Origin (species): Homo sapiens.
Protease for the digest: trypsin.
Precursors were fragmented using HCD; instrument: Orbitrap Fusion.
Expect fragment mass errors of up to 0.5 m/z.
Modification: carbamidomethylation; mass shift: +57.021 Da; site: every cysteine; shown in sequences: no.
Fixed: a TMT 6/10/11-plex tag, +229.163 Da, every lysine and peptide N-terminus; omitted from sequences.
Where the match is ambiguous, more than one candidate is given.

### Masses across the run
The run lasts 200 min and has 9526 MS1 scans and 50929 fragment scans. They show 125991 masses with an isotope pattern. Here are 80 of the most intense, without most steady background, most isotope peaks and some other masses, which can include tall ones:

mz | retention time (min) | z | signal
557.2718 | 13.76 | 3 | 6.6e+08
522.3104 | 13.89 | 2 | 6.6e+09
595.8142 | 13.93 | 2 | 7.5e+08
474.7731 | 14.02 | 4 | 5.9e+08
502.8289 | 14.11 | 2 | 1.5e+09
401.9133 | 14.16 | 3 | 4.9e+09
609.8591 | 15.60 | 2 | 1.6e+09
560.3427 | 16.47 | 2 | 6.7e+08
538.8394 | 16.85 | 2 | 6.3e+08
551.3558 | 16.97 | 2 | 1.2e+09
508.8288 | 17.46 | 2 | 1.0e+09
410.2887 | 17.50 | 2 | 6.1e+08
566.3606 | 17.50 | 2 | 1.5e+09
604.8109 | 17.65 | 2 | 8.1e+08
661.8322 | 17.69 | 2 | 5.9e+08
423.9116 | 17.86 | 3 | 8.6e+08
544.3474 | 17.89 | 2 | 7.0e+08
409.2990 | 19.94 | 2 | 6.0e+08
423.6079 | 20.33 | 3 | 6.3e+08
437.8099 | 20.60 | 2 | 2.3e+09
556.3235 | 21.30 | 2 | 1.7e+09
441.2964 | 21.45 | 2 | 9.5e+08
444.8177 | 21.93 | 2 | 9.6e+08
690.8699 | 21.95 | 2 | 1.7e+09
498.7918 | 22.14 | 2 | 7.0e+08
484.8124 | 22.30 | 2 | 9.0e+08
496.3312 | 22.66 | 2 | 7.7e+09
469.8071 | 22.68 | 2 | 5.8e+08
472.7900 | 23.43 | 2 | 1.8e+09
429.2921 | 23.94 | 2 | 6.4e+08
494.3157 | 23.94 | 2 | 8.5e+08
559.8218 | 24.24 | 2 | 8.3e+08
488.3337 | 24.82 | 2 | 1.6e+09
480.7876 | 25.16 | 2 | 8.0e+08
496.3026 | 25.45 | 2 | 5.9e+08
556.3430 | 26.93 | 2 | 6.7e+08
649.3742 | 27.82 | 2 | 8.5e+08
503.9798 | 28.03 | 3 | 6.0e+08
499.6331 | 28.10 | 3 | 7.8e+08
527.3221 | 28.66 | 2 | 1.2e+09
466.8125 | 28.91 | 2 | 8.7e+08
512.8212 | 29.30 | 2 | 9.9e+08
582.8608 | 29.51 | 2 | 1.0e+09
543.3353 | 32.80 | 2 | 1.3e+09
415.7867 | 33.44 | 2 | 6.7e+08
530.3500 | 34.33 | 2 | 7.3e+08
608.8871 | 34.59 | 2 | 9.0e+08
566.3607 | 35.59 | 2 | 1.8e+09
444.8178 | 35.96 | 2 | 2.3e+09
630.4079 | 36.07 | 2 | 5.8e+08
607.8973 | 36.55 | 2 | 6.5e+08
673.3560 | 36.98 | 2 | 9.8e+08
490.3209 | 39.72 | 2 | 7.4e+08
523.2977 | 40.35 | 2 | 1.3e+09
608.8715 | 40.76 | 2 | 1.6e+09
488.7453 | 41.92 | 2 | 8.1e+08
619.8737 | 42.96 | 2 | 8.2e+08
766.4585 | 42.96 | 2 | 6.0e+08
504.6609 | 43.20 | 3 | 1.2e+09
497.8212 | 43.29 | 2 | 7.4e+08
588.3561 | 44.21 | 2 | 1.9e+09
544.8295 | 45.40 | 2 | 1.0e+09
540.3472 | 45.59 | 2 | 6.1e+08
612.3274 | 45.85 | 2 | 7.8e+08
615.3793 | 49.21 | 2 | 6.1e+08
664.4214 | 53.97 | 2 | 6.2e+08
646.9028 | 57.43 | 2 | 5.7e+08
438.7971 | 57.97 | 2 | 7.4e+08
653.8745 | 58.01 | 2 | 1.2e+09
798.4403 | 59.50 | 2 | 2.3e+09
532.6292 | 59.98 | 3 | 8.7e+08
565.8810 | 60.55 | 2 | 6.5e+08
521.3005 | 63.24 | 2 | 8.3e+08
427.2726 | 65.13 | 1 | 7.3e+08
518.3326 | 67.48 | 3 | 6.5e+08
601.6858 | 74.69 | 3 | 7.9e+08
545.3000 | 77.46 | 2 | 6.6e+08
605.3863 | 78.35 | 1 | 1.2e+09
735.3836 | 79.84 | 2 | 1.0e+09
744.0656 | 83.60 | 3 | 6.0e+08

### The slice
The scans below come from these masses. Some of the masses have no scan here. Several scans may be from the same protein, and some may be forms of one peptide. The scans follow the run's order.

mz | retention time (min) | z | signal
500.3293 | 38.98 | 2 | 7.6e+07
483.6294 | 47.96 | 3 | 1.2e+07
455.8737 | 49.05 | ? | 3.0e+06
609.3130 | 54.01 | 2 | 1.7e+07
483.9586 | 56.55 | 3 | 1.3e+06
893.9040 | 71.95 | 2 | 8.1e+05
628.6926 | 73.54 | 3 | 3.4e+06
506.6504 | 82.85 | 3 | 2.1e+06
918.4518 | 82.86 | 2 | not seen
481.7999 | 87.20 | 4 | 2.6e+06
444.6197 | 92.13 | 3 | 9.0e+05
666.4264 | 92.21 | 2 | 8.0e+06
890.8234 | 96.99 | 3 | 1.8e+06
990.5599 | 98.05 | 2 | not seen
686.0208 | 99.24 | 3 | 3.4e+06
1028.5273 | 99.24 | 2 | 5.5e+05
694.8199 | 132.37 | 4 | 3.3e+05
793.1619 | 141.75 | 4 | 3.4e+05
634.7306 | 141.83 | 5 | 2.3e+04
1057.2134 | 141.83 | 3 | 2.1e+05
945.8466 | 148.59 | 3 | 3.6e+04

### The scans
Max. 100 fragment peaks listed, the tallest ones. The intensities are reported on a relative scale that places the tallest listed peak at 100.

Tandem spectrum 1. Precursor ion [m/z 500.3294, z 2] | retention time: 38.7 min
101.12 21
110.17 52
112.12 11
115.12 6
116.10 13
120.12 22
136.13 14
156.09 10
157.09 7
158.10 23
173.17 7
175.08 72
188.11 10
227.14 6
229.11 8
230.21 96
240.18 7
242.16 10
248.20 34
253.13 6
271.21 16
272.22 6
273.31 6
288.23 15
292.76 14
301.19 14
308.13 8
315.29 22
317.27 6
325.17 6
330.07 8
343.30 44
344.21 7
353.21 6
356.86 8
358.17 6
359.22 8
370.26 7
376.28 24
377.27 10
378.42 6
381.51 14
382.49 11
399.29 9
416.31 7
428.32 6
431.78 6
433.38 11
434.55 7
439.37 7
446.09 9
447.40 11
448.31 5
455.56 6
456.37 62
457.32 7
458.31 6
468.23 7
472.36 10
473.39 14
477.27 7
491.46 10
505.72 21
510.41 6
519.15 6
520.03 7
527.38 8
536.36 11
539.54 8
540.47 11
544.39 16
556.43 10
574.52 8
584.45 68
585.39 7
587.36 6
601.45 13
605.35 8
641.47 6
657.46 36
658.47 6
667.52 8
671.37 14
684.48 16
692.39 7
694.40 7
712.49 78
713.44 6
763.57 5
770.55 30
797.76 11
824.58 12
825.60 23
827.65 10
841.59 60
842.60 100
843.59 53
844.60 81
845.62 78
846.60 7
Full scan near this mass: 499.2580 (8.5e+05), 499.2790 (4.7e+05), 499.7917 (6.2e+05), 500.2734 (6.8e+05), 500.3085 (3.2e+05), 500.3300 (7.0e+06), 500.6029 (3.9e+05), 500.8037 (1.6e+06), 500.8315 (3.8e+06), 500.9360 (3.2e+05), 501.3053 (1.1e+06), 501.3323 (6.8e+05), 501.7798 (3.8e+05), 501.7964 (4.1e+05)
Annotation:
m/z 712.49: b5
m/z 175.08: y1
m/z 456.37: b2
m/z 343.30: b1
m/z 657.46: y6
m/z 158.10: y1-NH3
m/z 825.60: b6
m/z 315.29: a1
m/z 544.39: y5
m/z 684.48: a5
m/z 271.21: y2-NH3
m/z 288.23: y2
m/z 473.39: y4
m/z 491.46: precursor-H2O^2
m/z 527.38: b3
m/z 359.22: y3
m/z 457.32: b2+i
m/z 694.40: b5-H2O
m/z 428.32: a2
m/z 641.47: b4
m/z 658.47: y6+i
m/z 713.44: b5+i
Best candidate: LIANAIR
Confidence: very high

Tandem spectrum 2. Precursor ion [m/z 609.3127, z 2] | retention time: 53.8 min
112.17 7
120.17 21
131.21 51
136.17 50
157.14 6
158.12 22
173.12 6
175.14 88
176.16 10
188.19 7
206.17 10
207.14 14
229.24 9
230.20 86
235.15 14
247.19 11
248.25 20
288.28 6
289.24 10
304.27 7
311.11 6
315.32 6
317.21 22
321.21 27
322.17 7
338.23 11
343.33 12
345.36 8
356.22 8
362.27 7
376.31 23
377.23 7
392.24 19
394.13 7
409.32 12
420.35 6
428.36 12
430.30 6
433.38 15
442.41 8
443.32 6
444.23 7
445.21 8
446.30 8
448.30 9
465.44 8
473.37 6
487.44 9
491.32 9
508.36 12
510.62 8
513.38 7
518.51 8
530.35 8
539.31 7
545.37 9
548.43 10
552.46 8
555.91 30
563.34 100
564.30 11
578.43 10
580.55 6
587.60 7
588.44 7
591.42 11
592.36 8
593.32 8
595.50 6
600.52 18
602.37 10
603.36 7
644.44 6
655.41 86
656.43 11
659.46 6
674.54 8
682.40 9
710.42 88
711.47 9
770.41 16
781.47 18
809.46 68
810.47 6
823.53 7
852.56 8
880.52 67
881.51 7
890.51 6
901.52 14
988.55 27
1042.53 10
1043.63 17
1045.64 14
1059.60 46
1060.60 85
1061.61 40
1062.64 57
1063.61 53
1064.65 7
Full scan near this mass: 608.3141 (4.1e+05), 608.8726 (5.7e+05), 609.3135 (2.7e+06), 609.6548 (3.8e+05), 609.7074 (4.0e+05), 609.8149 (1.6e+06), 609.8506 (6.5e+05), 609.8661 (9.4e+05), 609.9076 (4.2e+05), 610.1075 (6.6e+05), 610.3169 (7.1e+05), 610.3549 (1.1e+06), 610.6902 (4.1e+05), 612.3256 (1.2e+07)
Annotation:
m/z 563.34: b3
m/z 175.14: y1
m/z 710.42: b4
m/z 655.41: y5
m/z 809.46: b5
m/z 880.52: b6
m/z 136.17: imm Y
m/z 321.21: y2-NH3
m/z 317.21: b1
m/z 158.12: y1-NH3
m/z 120.17: imm F
m/z 392.24: y3-NH3
m/z 781.47: a5
m/z 600.52: precursor-H2O^2
m/z 1043.63: b7
m/z 770.41: y6
m/z 901.52: y7
m/z 409.32: y3
m/z 508.36: y4
m/z 338.23: y2
m/z 656.43: y5+i
m/z 564.30: b3+i
m/z 289.24: a1
m/z 545.37: b3-H2O
m/z 711.47: b4+i
m/z 491.32: y4-NH3
m/z 448.30: b2
m/z 682.40: a4
m/z 881.51: b6+i
m/z 810.47: b5+i
m/z 430.30: b2-H2O
m/z 157.14: y1-H2O
m/z 420.35: a2
Best candidate: SMDFVAYR
Confidence: very high

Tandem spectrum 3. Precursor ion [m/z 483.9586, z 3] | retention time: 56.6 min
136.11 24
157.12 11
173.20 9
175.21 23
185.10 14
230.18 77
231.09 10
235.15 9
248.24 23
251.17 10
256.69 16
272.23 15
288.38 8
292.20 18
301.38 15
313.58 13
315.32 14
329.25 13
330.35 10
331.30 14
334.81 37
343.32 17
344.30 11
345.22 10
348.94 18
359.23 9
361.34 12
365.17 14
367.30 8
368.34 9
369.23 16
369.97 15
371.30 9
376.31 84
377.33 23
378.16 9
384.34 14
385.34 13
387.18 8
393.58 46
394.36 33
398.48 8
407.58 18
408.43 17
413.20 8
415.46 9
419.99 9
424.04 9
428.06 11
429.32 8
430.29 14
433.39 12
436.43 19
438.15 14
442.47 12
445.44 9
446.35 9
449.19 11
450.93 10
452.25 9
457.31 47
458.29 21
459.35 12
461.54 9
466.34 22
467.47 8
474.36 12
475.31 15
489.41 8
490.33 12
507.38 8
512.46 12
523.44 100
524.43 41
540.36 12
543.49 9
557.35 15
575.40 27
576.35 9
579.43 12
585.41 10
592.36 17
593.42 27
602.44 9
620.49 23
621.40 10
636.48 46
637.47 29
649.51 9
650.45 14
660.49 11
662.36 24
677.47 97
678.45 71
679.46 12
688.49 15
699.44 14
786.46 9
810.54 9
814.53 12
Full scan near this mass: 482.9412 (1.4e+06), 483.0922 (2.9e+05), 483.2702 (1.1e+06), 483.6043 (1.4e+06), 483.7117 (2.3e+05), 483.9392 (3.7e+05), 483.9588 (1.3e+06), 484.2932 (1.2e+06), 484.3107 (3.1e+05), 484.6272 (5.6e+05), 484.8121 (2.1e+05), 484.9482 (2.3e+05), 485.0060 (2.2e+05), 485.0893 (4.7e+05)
Annotation:
m/z 523.44: y2
m/z 677.47: b4
m/z 376.31: y1
m/z 457.31: b2
m/z 636.48: y3
m/z 524.43: y2+i
m/z 136.11: imm Y
m/z 377.33: y1+i
m/z 620.49: b3
m/z 343.32: b1
m/z 315.32: a1
m/z 814.53: b5
m/z 621.40: b3+i
m/z 602.44: b3-H2O
m/z 429.32: a2
Best candidate: INYGHLFK
Confidence: very high

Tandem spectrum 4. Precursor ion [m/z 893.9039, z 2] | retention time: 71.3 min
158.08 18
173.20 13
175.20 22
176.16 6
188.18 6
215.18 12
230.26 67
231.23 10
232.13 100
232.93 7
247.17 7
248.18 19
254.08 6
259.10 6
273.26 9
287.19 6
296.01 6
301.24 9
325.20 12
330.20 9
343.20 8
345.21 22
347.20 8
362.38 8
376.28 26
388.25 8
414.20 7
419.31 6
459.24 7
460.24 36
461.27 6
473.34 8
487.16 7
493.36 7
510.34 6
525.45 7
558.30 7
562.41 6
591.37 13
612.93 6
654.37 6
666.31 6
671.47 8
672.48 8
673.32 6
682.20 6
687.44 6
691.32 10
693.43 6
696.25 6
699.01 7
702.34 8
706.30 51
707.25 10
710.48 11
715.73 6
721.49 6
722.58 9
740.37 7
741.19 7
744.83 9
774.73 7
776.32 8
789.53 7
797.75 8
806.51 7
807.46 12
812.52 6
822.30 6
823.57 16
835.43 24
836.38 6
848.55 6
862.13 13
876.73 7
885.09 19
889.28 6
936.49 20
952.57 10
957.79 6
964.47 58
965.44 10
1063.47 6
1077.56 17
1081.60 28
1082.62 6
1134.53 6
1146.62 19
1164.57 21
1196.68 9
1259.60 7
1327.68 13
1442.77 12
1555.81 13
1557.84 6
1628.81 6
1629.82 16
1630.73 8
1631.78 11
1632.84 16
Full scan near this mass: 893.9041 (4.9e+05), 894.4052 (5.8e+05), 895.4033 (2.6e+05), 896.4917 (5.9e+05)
Annotation:
m/z 232.13: y2
m/z 964.47: b6
m/z 706.30: b4
m/z 460.24: b2
m/z 1081.60: y9
m/z 835.43: b5
m/z 175.20: y1
m/z 345.21: b1
m/z 1164.57: b8
m/z 936.49: a6
m/z 1146.62: b8-H2O
m/z 885.09: precursor-H2O^2
m/z 158.08: y1-NH3
m/z 1077.56: b7
m/z 823.57: y7
m/z 1327.68: y11
m/z 1555.81: b11
m/z 591.37: b3
m/z 215.18: y2-NH3
m/z 807.46: a5
m/z 1442.77: y12
m/z 710.48: y6
m/z 707.25: b4+i
m/z 952.57: y8
m/z 965.44: b6+i
m/z 1196.68: y10
m/z 330.20: y3-NH3
m/z 347.20: y3
m/z 1259.60: b9-H2O
m/z 493.36: y4-NH3
m/z 806.51: y7-NH3
m/z 510.34: y4
m/z 461.27: b2+i
m/z 693.43: y6-NH3
m/z 1082.62: y9+i
m/z 836.38: b5+i
Best candidate: DDMDEEISIYDGR
Confidence: very high

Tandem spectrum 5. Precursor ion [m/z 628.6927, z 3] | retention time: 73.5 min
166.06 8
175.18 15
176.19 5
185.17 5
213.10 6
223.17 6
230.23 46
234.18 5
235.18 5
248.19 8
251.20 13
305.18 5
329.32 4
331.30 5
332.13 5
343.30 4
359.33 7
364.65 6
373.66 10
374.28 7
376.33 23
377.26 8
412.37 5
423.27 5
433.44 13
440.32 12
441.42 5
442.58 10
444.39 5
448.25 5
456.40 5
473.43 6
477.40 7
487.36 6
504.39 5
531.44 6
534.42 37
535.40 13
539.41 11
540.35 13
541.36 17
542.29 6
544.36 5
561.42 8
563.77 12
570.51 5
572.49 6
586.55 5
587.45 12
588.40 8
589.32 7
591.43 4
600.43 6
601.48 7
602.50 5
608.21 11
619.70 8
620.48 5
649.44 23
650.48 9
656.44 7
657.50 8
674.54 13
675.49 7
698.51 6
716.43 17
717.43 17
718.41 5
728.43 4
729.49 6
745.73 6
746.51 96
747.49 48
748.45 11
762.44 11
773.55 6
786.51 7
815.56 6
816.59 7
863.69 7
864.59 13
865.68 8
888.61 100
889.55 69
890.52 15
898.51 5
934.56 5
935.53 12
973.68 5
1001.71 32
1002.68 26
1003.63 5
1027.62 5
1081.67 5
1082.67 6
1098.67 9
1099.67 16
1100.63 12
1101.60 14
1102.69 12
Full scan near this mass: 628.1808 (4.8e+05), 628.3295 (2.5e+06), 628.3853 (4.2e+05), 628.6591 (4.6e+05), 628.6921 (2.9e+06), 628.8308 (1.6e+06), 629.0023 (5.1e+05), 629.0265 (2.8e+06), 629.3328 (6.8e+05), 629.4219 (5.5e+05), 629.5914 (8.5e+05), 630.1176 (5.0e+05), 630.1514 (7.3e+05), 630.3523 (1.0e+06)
Annotation:
m/z 888.61: b6
m/z 746.51: y5
m/z 889.55: b6+i
m/z 747.49: y5+i
m/z 534.42: y3
m/z 1001.71: b7
m/z 376.33: y1
m/z 649.44: y4
m/z 535.40: y3+i
m/z 433.44: y6-H2O^2 or y10^3
m/z 674.54: b4
m/z 440.32: b2
m/z 587.45: b3
m/z 442.58: y6^2
m/z 650.48: y4+i
m/z 377.26: y1+i
m/z 656.44: b4-H2O
m/z 477.40: y2
m/z 359.33: y1-NH3
m/z 729.49: y5-NH3
m/z 773.55: b5
m/z 412.37: a2
Best candidate: PIFSVDIHPDGTK
Confidence: very high

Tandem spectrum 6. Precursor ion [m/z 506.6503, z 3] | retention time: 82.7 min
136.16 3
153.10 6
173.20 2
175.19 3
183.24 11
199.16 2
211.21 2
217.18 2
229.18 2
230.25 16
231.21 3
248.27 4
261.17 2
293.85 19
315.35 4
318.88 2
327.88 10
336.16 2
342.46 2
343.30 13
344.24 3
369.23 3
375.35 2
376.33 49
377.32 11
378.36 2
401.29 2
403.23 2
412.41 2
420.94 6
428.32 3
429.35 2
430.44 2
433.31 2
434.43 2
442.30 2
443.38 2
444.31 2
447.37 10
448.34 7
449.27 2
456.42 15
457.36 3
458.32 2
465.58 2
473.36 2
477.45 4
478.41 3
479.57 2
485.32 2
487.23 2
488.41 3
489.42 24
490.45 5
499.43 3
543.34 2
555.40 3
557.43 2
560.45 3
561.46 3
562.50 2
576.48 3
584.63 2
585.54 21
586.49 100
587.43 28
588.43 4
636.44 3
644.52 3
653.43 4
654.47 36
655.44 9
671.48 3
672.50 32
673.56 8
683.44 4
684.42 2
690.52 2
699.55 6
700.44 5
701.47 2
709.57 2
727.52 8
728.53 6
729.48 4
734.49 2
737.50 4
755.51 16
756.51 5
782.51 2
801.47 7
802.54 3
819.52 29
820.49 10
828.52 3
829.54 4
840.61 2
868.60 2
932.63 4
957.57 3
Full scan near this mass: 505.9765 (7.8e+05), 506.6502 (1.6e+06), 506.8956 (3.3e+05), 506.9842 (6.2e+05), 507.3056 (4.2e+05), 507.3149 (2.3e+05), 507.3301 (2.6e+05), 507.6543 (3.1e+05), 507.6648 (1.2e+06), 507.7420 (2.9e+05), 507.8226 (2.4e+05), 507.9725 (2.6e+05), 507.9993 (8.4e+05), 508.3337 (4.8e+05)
Annotation:
m/z 586.49: y3
m/z 376.33: y1
m/z 654.47: b4-H2O
m/z 672.50: b4
m/z 819.52: b5
m/z 587.43: y3+i
m/z 489.42: y2
m/z 585.54: b3
m/z 293.85: y3^2
m/z 456.42: b2
m/z 343.30: b1
m/z 377.32: y1+i
m/z 820.49: b5+i
m/z 327.88: b4-H2O^2
m/z 655.44: b4-H2O+i
m/z 673.56: b4+i
m/z 801.47: b5-H2O
m/z 699.55: y4
m/z 490.45: y2+i
m/z 932.63: b6
m/z 315.35: a1
m/z 457.36: b2+i
m/z 802.54: b5-H2O+i
m/z 557.43: a3
Best candidate: LLESM(+15.99)IPIK
Confidence: very high

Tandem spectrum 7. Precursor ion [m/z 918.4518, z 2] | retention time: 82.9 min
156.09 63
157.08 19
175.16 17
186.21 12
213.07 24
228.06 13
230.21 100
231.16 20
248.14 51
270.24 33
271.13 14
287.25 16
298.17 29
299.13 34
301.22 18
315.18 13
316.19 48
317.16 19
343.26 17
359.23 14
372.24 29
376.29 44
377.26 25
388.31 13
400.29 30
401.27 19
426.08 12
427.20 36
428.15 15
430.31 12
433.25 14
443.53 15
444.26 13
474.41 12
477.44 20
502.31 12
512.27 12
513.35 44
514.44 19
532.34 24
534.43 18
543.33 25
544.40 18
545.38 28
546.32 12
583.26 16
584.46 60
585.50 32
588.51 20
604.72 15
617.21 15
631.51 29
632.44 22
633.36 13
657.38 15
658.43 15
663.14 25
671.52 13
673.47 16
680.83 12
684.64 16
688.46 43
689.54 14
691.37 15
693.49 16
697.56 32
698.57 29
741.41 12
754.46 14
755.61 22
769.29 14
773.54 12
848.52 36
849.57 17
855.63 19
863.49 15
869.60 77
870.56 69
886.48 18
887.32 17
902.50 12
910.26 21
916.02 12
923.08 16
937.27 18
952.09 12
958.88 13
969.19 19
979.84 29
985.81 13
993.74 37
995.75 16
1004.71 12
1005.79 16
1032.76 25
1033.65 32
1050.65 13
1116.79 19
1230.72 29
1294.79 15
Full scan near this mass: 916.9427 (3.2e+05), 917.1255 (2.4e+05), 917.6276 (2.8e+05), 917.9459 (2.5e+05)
Annotation:
m/z 869.60: b7
m/z 156.09: y1
m/z 584.46: b4
m/z 316.19: y2
m/z 513.35: b3
m/z 427.20: y3-NH3
m/z 697.56: b5
m/z 400.29: b2
m/z 372.24: a2
m/z 298.17: y2-H2O
m/z 543.33: y4
m/z 514.44: b3+i
m/z 287.25: b1
m/z 657.38: y5
m/z 754.46: b6
m/z 444.26: y3
Best candidate: GLLALGDYM(+15.99)NVQCH
Confidence: very high

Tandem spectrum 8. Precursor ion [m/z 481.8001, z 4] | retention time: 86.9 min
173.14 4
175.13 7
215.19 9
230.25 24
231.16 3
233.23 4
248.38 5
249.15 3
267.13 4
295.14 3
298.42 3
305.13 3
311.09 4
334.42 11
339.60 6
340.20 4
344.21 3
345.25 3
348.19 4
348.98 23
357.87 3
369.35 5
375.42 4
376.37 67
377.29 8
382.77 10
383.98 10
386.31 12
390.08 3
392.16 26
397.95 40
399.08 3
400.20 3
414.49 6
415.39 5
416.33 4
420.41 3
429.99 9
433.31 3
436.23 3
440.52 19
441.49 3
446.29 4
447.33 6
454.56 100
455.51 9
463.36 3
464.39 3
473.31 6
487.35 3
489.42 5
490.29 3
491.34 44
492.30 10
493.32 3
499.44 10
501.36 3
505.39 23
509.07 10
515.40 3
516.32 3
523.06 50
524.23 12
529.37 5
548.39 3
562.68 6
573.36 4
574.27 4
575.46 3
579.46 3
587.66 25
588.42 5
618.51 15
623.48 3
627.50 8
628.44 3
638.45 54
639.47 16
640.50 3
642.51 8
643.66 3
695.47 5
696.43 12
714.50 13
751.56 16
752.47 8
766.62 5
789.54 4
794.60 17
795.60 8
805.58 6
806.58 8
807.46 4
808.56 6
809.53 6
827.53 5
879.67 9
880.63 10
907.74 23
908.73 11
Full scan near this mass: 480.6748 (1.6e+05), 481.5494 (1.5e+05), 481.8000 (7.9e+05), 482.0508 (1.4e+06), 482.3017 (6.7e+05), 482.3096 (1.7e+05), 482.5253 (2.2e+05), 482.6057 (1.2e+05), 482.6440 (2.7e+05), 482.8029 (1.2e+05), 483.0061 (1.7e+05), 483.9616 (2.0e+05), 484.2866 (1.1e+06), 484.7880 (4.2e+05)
Annotation:
m/z 454.56: b6^2
m/z 376.37: y1
m/z 638.45: y3
m/z 523.06: b7^2
m/z 491.34: y2
m/z 397.95: b5^2
m/z 392.16: b8^3
m/z 587.66: b8^2
m/z 907.74: b6
m/z 794.60: b5
m/z 639.47: y3+i
m/z 751.56: y4
m/z 386.31: b1
m/z 908.73: b6+i
m/z 880.63: y5
m/z 492.30: y2+i
m/z 429.99: b9^3
m/z 377.29: y1+i
m/z 752.47: y4+i
m/z 795.60: b5+i
m/z 695.47: b4
Best candidate: RPLVVIHELFDK
Confidence: very high

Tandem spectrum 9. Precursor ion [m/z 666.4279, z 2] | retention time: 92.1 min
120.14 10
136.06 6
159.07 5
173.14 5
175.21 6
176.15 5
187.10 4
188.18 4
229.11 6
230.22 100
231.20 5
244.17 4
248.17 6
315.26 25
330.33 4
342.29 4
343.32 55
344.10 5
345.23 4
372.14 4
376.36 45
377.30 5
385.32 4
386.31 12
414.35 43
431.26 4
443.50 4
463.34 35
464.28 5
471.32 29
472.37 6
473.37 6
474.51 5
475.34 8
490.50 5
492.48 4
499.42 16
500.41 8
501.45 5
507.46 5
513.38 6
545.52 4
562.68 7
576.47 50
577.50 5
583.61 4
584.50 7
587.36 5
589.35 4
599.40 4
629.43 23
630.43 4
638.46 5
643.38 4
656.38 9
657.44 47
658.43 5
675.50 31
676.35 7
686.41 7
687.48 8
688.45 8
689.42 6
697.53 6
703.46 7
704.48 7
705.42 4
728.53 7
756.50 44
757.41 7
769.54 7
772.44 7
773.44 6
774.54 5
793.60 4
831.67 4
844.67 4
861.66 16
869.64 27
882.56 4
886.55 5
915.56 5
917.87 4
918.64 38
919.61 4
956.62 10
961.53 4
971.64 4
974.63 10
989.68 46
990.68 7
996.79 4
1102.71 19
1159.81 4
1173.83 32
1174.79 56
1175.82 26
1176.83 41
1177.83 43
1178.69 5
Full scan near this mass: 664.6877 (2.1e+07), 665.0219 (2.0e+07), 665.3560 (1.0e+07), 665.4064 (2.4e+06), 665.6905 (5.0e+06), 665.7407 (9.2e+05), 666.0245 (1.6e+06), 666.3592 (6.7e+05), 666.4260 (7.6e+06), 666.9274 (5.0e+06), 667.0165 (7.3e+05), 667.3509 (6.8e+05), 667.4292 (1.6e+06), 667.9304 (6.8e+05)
Annotation:
m/z 343.32: b1
m/z 576.47: y3
m/z 989.68: y7
m/z 376.36: y1
m/z 756.50: b5
m/z 414.35: b2
m/z 918.64: y6
m/z 463.34: y2
m/z 675.50: y4
m/z 471.32: b3
m/z 869.64: b6
m/z 315.26: a1
m/z 629.43: a4
m/z 861.66: y5
m/z 386.31: a2
m/z 956.62: b7
m/z 676.35: y4+i
m/z 728.53: a5
m/z 990.68: y7+i
m/z 757.41: b5+i
m/z 472.37: b3+i
m/z 159.07: imm W
m/z 377.30: y1+i
m/z 464.28: y2+i
m/z 577.50: y3+i
m/z 919.61: y6+i
m/z 971.64: y7-H2O
Best candidate: LAGWVLSK
Confidence: very high

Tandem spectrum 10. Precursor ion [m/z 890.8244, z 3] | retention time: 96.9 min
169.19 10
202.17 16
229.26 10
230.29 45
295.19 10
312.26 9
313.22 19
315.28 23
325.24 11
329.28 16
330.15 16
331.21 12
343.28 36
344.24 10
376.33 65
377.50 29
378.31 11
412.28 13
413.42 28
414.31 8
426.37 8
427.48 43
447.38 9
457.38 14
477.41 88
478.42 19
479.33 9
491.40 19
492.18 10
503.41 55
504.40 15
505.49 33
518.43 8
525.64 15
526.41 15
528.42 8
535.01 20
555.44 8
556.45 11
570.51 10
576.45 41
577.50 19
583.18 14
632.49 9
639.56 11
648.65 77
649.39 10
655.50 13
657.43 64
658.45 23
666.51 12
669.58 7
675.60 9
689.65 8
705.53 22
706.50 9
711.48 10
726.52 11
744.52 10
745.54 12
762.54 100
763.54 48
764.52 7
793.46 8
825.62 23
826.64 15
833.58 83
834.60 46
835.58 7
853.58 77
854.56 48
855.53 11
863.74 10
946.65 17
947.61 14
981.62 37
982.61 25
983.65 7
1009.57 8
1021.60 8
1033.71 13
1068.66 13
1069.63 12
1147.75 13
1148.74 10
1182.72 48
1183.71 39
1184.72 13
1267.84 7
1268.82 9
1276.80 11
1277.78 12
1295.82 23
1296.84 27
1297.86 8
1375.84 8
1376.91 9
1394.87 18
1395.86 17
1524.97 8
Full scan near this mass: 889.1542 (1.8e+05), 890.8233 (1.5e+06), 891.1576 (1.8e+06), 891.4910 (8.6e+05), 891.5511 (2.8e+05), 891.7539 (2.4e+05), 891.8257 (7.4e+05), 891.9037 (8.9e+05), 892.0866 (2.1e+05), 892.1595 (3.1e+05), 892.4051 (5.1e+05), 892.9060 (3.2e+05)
Annotation:
m/z 762.54: y5
m/z 477.41: y2
m/z 833.58: y6
m/z 853.58: b6
m/z 648.65: b10^2
m/z 376.33: y1
m/z 657.43: b4
m/z 503.41: b2
m/z 854.56: b6+i
m/z 763.54: y5+i
m/z 1182.72: b9
m/z 834.60: y6+i
m/z 427.48: b6^2
m/z 576.45: y3
m/z 1183.71: b9+i
m/z 981.62: b7
m/z 343.28: b1
m/z 982.61: b7+i
m/z 658.45: b4+i
m/z 1295.82: b10
m/z 315.28: a1
m/z 705.53: y4
m/z 478.42: y2+i
m/z 577.50: y3+i
m/z 1394.87: b11
m/z 946.65: y7
m/z 1395.86: b11+i
m/z 504.40: b2+i
m/z 1068.66: b8
m/z 1147.75: y9
m/z 1033.71: y8
m/z 1277.78: b10-H2O
m/z 726.52: a5
m/z 1276.80: y10
m/z 1148.74: y9+i
m/z 744.52: y5-H2O
m/z 706.50: y4+i
m/z 1375.84: y11
m/z 1267.84: a10
Best candidate: ICPGPVQSNIVENSLAGEVTK
Confidence: very high

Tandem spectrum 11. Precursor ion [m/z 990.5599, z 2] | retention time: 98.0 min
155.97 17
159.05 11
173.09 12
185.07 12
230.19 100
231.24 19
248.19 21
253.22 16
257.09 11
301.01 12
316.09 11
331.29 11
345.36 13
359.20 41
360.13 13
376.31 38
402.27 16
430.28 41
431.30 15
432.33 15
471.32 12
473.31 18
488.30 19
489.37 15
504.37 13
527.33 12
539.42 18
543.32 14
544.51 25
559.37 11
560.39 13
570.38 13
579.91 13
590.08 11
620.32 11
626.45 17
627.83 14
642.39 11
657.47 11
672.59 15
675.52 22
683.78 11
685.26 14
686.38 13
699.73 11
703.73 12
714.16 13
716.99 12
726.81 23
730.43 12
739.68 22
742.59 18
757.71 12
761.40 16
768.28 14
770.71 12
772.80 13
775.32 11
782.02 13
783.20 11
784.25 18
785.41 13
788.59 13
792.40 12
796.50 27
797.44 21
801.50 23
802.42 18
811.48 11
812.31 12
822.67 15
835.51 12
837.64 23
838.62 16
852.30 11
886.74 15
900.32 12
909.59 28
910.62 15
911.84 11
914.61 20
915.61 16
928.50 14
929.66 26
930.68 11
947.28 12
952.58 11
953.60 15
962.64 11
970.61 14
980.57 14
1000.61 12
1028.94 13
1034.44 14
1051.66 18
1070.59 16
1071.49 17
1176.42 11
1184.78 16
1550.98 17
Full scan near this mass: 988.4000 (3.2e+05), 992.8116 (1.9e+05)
Annotation:
m/z 359.20: b1
m/z 430.28: b2
m/z 376.31: y1
m/z 909.59: y6
m/z 796.50: y5
m/z 539.42: y2
m/z 1051.66: y8
m/z 626.45: y3
m/z 1070.59: b9
m/z 402.27: a2
m/z 431.30: b2+i
m/z 910.62: y6+i
m/z 980.57: y7
m/z 685.26: b5
m/z 928.50: b7
m/z 570.38: a4
m/z 360.13: b1+i
m/z 527.33: b3
m/z 657.47: a5
m/z 962.64: y7-H2O
m/z 331.29: a1
m/z 159.05: imm W
Best candidate: EAPASGWAALGLSYK with an M+1 precursor
Confidence: very high

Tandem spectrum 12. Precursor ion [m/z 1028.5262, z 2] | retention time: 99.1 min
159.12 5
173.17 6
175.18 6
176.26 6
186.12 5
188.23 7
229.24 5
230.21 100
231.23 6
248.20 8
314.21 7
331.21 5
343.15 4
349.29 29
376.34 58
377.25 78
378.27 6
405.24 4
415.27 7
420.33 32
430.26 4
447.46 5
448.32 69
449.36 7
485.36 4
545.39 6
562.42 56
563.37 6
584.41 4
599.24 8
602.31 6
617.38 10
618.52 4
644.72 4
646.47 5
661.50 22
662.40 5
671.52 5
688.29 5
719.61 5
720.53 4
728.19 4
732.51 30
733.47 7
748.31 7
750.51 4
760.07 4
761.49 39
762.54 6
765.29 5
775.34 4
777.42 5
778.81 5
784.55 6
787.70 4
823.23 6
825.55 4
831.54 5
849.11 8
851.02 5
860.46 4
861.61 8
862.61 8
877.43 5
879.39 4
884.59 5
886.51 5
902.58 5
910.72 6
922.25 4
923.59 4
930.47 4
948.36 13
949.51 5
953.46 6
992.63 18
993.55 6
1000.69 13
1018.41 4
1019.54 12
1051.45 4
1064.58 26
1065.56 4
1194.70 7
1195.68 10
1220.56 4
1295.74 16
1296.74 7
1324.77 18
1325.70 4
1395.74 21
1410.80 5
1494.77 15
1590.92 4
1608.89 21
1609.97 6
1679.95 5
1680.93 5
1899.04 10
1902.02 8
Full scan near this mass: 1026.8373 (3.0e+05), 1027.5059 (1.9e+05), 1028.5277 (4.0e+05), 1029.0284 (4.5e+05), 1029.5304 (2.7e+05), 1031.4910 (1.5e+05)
Annotation:
m/z 377.25: b1
m/z 448.32: b2
m/z 376.34: y1
m/z 562.42: y2
m/z 761.49: b5
m/z 420.33: a2
m/z 732.51: y4
m/z 349.29: a1
m/z 1064.58: b8
m/z 661.50: y3
m/z 1608.89: y12
m/z 1395.74: b11
m/z 992.63: y6
m/z 1324.77: b10
m/z 1295.74: y9
m/z 1494.77: b12
m/z 1019.54: precursor-H2O^2
m/z 1195.68: b9
m/z 861.61: y5
m/z 449.36: b2+i
m/z 1194.70: y8
m/z 563.37: y2+i
m/z 378.27: b1+i
m/z 762.54: b5+i
m/z 1609.97: y12+i
m/z 993.55: y6+i
m/z 949.51: b7
m/z 1680.93: b13
m/z 1410.80: y10
m/z 662.40: y3+i
m/z 159.12: imm W
m/z 646.47: b4
m/z 1679.95: y13
m/z 1065.56: b8+i
m/z 1325.70: b10+i
m/z 430.26: b2-H2O
m/z 1590.92: y12-H2O
Best candidate: FAPTDTSDMEAVWK
Confidence: very high

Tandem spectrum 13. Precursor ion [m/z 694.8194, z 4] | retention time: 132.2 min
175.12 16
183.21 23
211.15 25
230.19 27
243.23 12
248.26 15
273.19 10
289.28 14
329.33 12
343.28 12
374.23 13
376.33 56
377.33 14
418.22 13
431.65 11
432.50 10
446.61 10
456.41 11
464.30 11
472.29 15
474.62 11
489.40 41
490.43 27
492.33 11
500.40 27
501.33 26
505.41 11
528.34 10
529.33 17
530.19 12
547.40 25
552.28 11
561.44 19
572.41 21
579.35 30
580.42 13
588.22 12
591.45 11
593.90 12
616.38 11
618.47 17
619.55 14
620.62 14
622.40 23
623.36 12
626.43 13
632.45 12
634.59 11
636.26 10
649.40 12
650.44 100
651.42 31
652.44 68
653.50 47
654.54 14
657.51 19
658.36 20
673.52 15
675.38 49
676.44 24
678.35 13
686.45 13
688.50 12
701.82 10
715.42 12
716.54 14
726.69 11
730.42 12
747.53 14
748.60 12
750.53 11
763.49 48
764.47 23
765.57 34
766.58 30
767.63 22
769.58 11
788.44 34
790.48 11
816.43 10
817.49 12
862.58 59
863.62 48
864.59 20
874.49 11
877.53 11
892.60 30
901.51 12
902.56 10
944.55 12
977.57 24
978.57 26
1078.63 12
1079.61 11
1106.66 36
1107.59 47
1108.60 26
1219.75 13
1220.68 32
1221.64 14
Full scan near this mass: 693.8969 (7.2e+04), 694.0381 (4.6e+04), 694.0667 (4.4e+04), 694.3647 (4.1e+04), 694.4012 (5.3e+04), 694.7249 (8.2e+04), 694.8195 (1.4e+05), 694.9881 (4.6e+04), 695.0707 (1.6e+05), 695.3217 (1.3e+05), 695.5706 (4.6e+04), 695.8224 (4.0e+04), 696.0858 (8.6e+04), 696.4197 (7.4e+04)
Annotation: nothing assigned
Best candidate: no peptide assigned

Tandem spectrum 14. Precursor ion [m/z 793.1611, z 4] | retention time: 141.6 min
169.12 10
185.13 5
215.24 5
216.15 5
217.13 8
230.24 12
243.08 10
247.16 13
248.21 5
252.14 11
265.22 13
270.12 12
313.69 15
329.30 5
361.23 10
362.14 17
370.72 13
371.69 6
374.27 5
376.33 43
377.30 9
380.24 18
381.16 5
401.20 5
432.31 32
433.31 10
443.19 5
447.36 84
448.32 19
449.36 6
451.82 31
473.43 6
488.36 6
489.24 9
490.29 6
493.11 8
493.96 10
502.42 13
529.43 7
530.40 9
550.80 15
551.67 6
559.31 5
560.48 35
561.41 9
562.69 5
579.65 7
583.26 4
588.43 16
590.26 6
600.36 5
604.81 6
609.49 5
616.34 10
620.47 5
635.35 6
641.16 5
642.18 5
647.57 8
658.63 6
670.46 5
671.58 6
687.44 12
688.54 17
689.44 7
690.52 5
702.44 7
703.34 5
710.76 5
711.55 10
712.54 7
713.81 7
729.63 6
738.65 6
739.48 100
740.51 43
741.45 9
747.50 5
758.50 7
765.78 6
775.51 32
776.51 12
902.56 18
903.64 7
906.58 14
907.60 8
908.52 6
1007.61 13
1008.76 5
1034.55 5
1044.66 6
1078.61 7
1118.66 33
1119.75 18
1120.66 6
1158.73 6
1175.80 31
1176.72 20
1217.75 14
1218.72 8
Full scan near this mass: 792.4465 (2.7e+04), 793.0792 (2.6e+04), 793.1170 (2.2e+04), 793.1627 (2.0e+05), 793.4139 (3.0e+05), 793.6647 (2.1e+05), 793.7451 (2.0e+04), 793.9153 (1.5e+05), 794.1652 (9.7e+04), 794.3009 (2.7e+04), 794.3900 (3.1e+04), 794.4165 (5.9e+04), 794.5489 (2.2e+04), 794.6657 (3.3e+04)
Annotation:
m/z 739.48: b5
m/z 447.36: y2
m/z 376.33: y1
m/z 740.51: b5+i
m/z 560.48: y3
m/z 1118.66: b8
m/z 432.31: b2
m/z 775.51: y5
m/z 1175.80: y9
m/z 451.82: b6^2
m/z 1176.72: y9+i
m/z 448.32: y2+i
m/z 902.56: b6
m/z 1119.75: b8+i
m/z 688.54: y4
m/z 588.43: y9^2
m/z 313.69: b4^2
m/z 1217.75: b9
m/z 906.58: y6
m/z 1007.61: y7
m/z 265.22: b3^2
m/z 502.42: b7^2
m/z 776.51: y5+i
m/z 433.31: b2+i
m/z 361.23: b1
m/z 561.41: y3+i
m/z 377.30: y1+i
m/z 907.60: y6+i
m/z 1218.72: b9+i
m/z 758.50: y5-NH3
m/z 529.43: b3
m/z 903.64: b6+i
m/z 1078.61: y8
m/z 689.44: y4+i
m/z 1158.73: y9-NH3
m/z 1008.76: y7+i
m/z 670.46: y4-H2O
Best candidate: MAPPIYTDVLEFDDGTPATMSQIAK
Confidence: very high

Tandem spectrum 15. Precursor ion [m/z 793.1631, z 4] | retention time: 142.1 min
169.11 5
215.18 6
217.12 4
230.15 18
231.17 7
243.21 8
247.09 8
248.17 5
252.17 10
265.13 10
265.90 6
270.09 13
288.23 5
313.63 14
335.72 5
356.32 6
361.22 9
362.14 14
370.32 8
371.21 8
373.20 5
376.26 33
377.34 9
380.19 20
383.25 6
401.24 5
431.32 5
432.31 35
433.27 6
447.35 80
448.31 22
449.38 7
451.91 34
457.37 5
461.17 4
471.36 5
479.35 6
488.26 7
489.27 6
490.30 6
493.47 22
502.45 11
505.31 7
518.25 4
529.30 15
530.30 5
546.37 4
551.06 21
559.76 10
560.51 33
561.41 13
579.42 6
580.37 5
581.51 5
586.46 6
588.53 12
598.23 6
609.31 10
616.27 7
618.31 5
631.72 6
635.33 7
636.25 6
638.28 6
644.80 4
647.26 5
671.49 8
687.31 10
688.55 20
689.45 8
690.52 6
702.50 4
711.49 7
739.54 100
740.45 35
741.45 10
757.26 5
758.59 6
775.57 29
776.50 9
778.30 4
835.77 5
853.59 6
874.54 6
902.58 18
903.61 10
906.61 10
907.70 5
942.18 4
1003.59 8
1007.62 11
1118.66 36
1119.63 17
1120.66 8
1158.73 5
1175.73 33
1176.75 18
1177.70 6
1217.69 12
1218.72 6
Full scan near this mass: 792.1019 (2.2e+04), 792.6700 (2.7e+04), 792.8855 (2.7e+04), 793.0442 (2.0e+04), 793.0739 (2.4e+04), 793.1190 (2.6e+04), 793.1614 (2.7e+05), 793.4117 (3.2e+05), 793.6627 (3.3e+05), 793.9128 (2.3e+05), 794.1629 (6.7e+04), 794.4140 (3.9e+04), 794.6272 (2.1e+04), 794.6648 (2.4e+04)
Same precursor as scan 14. Shared peaks include that scan's y2, y3, y4, y5, y6, y7, y9 and y9^2.
Annotation:
m/z 739.54: b5
m/z 447.35: y2
m/z 1118.66: b8
m/z 740.45: b5+i
m/z 432.31: b2
m/z 451.91: b6^2
m/z 560.51: y3
m/z 376.26: y1
m/z 1175.73: y9
m/z 775.57: y5
m/z 448.31: y2+i
m/z 688.55: y4
m/z 902.58: b6
m/z 1176.75: y9+i
m/z 1119.63: b8+i
m/z 529.30: b3
m/z 561.41: y3+i
m/z 1217.69: b9
m/z 588.53: y9^2
m/z 502.45: b7^2
m/z 1007.62: y7
m/z 906.61: y6
m/z 903.61: b6+i
m/z 776.50: y5+i
m/z 361.22: b1
m/z 377.34: y1+i
m/z 370.32: b5^2
m/z 671.49: y4-NH3
m/z 1003.59: b7
m/z 689.45: y4+i
m/z 1218.72: b9+i
m/z 433.27: b2+i
m/z 530.30: b3+i
m/z 907.70: y6+i
m/z 1158.73: y9-NH3
Best candidate: MAPPIYTDVLEFDDGTPATMSQIAK
Confidence: very high

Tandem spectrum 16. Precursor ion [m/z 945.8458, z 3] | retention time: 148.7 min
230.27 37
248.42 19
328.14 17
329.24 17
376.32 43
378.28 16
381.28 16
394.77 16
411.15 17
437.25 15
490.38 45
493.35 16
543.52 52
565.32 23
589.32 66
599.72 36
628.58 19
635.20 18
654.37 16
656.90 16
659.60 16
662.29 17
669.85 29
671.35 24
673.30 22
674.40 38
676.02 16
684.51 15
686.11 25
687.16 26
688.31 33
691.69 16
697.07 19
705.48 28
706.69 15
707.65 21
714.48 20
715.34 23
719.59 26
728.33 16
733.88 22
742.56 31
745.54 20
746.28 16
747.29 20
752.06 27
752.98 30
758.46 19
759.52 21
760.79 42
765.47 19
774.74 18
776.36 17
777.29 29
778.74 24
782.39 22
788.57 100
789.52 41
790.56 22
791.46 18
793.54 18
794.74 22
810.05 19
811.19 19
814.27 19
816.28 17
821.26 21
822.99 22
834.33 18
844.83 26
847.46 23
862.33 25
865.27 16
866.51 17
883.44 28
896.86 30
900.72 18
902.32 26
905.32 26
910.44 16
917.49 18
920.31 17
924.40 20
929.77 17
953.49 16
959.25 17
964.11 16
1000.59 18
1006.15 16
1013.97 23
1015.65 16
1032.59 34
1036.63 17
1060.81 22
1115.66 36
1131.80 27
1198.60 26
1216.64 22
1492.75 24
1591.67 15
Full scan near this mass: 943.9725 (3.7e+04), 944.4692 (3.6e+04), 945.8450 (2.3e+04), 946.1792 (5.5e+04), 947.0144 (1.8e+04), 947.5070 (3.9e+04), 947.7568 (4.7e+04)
Annotation:
m/z 788.57: b5
m/z 589.32: y3
m/z 543.52: b3
m/z 490.38: y2
m/z 376.32: y1
m/z 674.40: b4
m/z 1115.66: b8
m/z 1032.59: y7
m/z 688.31: y4
m/z 1131.80: y8
m/z 1198.60: b9-H2O
m/z 1492.75: b11
m/z 1216.64: b9
m/z 917.49: y6
m/z 1000.59: b7
m/z 1591.67: b12
Best candidate: TLVMNPDDTFEVLVDQTVVNK
Confidence: very high

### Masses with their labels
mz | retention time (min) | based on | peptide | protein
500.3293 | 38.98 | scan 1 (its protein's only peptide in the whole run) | LIANAIR | MICAL2 (rests on one peptide)
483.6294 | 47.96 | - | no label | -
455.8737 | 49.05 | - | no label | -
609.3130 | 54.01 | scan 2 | SMDFVAYR | CYC1
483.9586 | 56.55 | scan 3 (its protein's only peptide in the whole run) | INYGHLFK | RMDN2 (rests on one peptide)
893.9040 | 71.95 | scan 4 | DDMDEEISIYDGR | CLGN
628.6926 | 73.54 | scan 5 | PIFSVDIHPDGTK | HIRA
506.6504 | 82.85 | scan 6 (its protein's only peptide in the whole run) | LLESM(+15.99)IPIK | YIPF3 (rests on one peptide)
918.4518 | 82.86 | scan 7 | GLLALGDYM(+15.99)NVQCH | EIF4A3
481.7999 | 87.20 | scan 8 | RPLVVIHELFDK | HIRA
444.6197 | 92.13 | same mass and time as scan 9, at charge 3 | LAGWVLSK | CLGN
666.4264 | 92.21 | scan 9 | LAGWVLSK | CLGN
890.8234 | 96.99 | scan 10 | ICPGPVQSNIVENSLAGEVTK | DHRS7
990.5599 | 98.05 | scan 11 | EAPASGWAALGLSYK with an M+1 precursor | TUBGCP4
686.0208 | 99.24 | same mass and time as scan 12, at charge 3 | FAPTDTSDMEAVWK | VAPB
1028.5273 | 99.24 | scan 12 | FAPTDTSDMEAVWK | VAPB
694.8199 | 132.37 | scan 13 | no label | -
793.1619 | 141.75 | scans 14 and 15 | MAPPIYTDVLEFDDGTPATMSQIAK | CYC1
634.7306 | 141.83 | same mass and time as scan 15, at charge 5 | MAPPIYTDVLEFDDGTPATMSQIAK | CYC1
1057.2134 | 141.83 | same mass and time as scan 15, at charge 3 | MAPPIYTDVLEFDDGTPATMSQIAK | CYC1
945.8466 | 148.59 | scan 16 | TLVMNPDDTFEVLVDQTVVNK | CLGN

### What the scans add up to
- Scans 2, 14 and 15: 2 peptides of Cytochrome c1, heme protein, mitochondrial (CYC1, P08574). These scans cover residues 126-133 and 244-268 of its 325 residues.
- Scans 4, 9 and 16: 3 peptides of Calmegin (CLGN, O14967). These scans cover residues 71-78, 82-94 and 230-250 of its 610 residues.
- Scans 5 and 8: 2 peptides of Protein HIRA (HIRA, P54198). These scans cover residues 15-27 and 318-329 of its 1017 residues.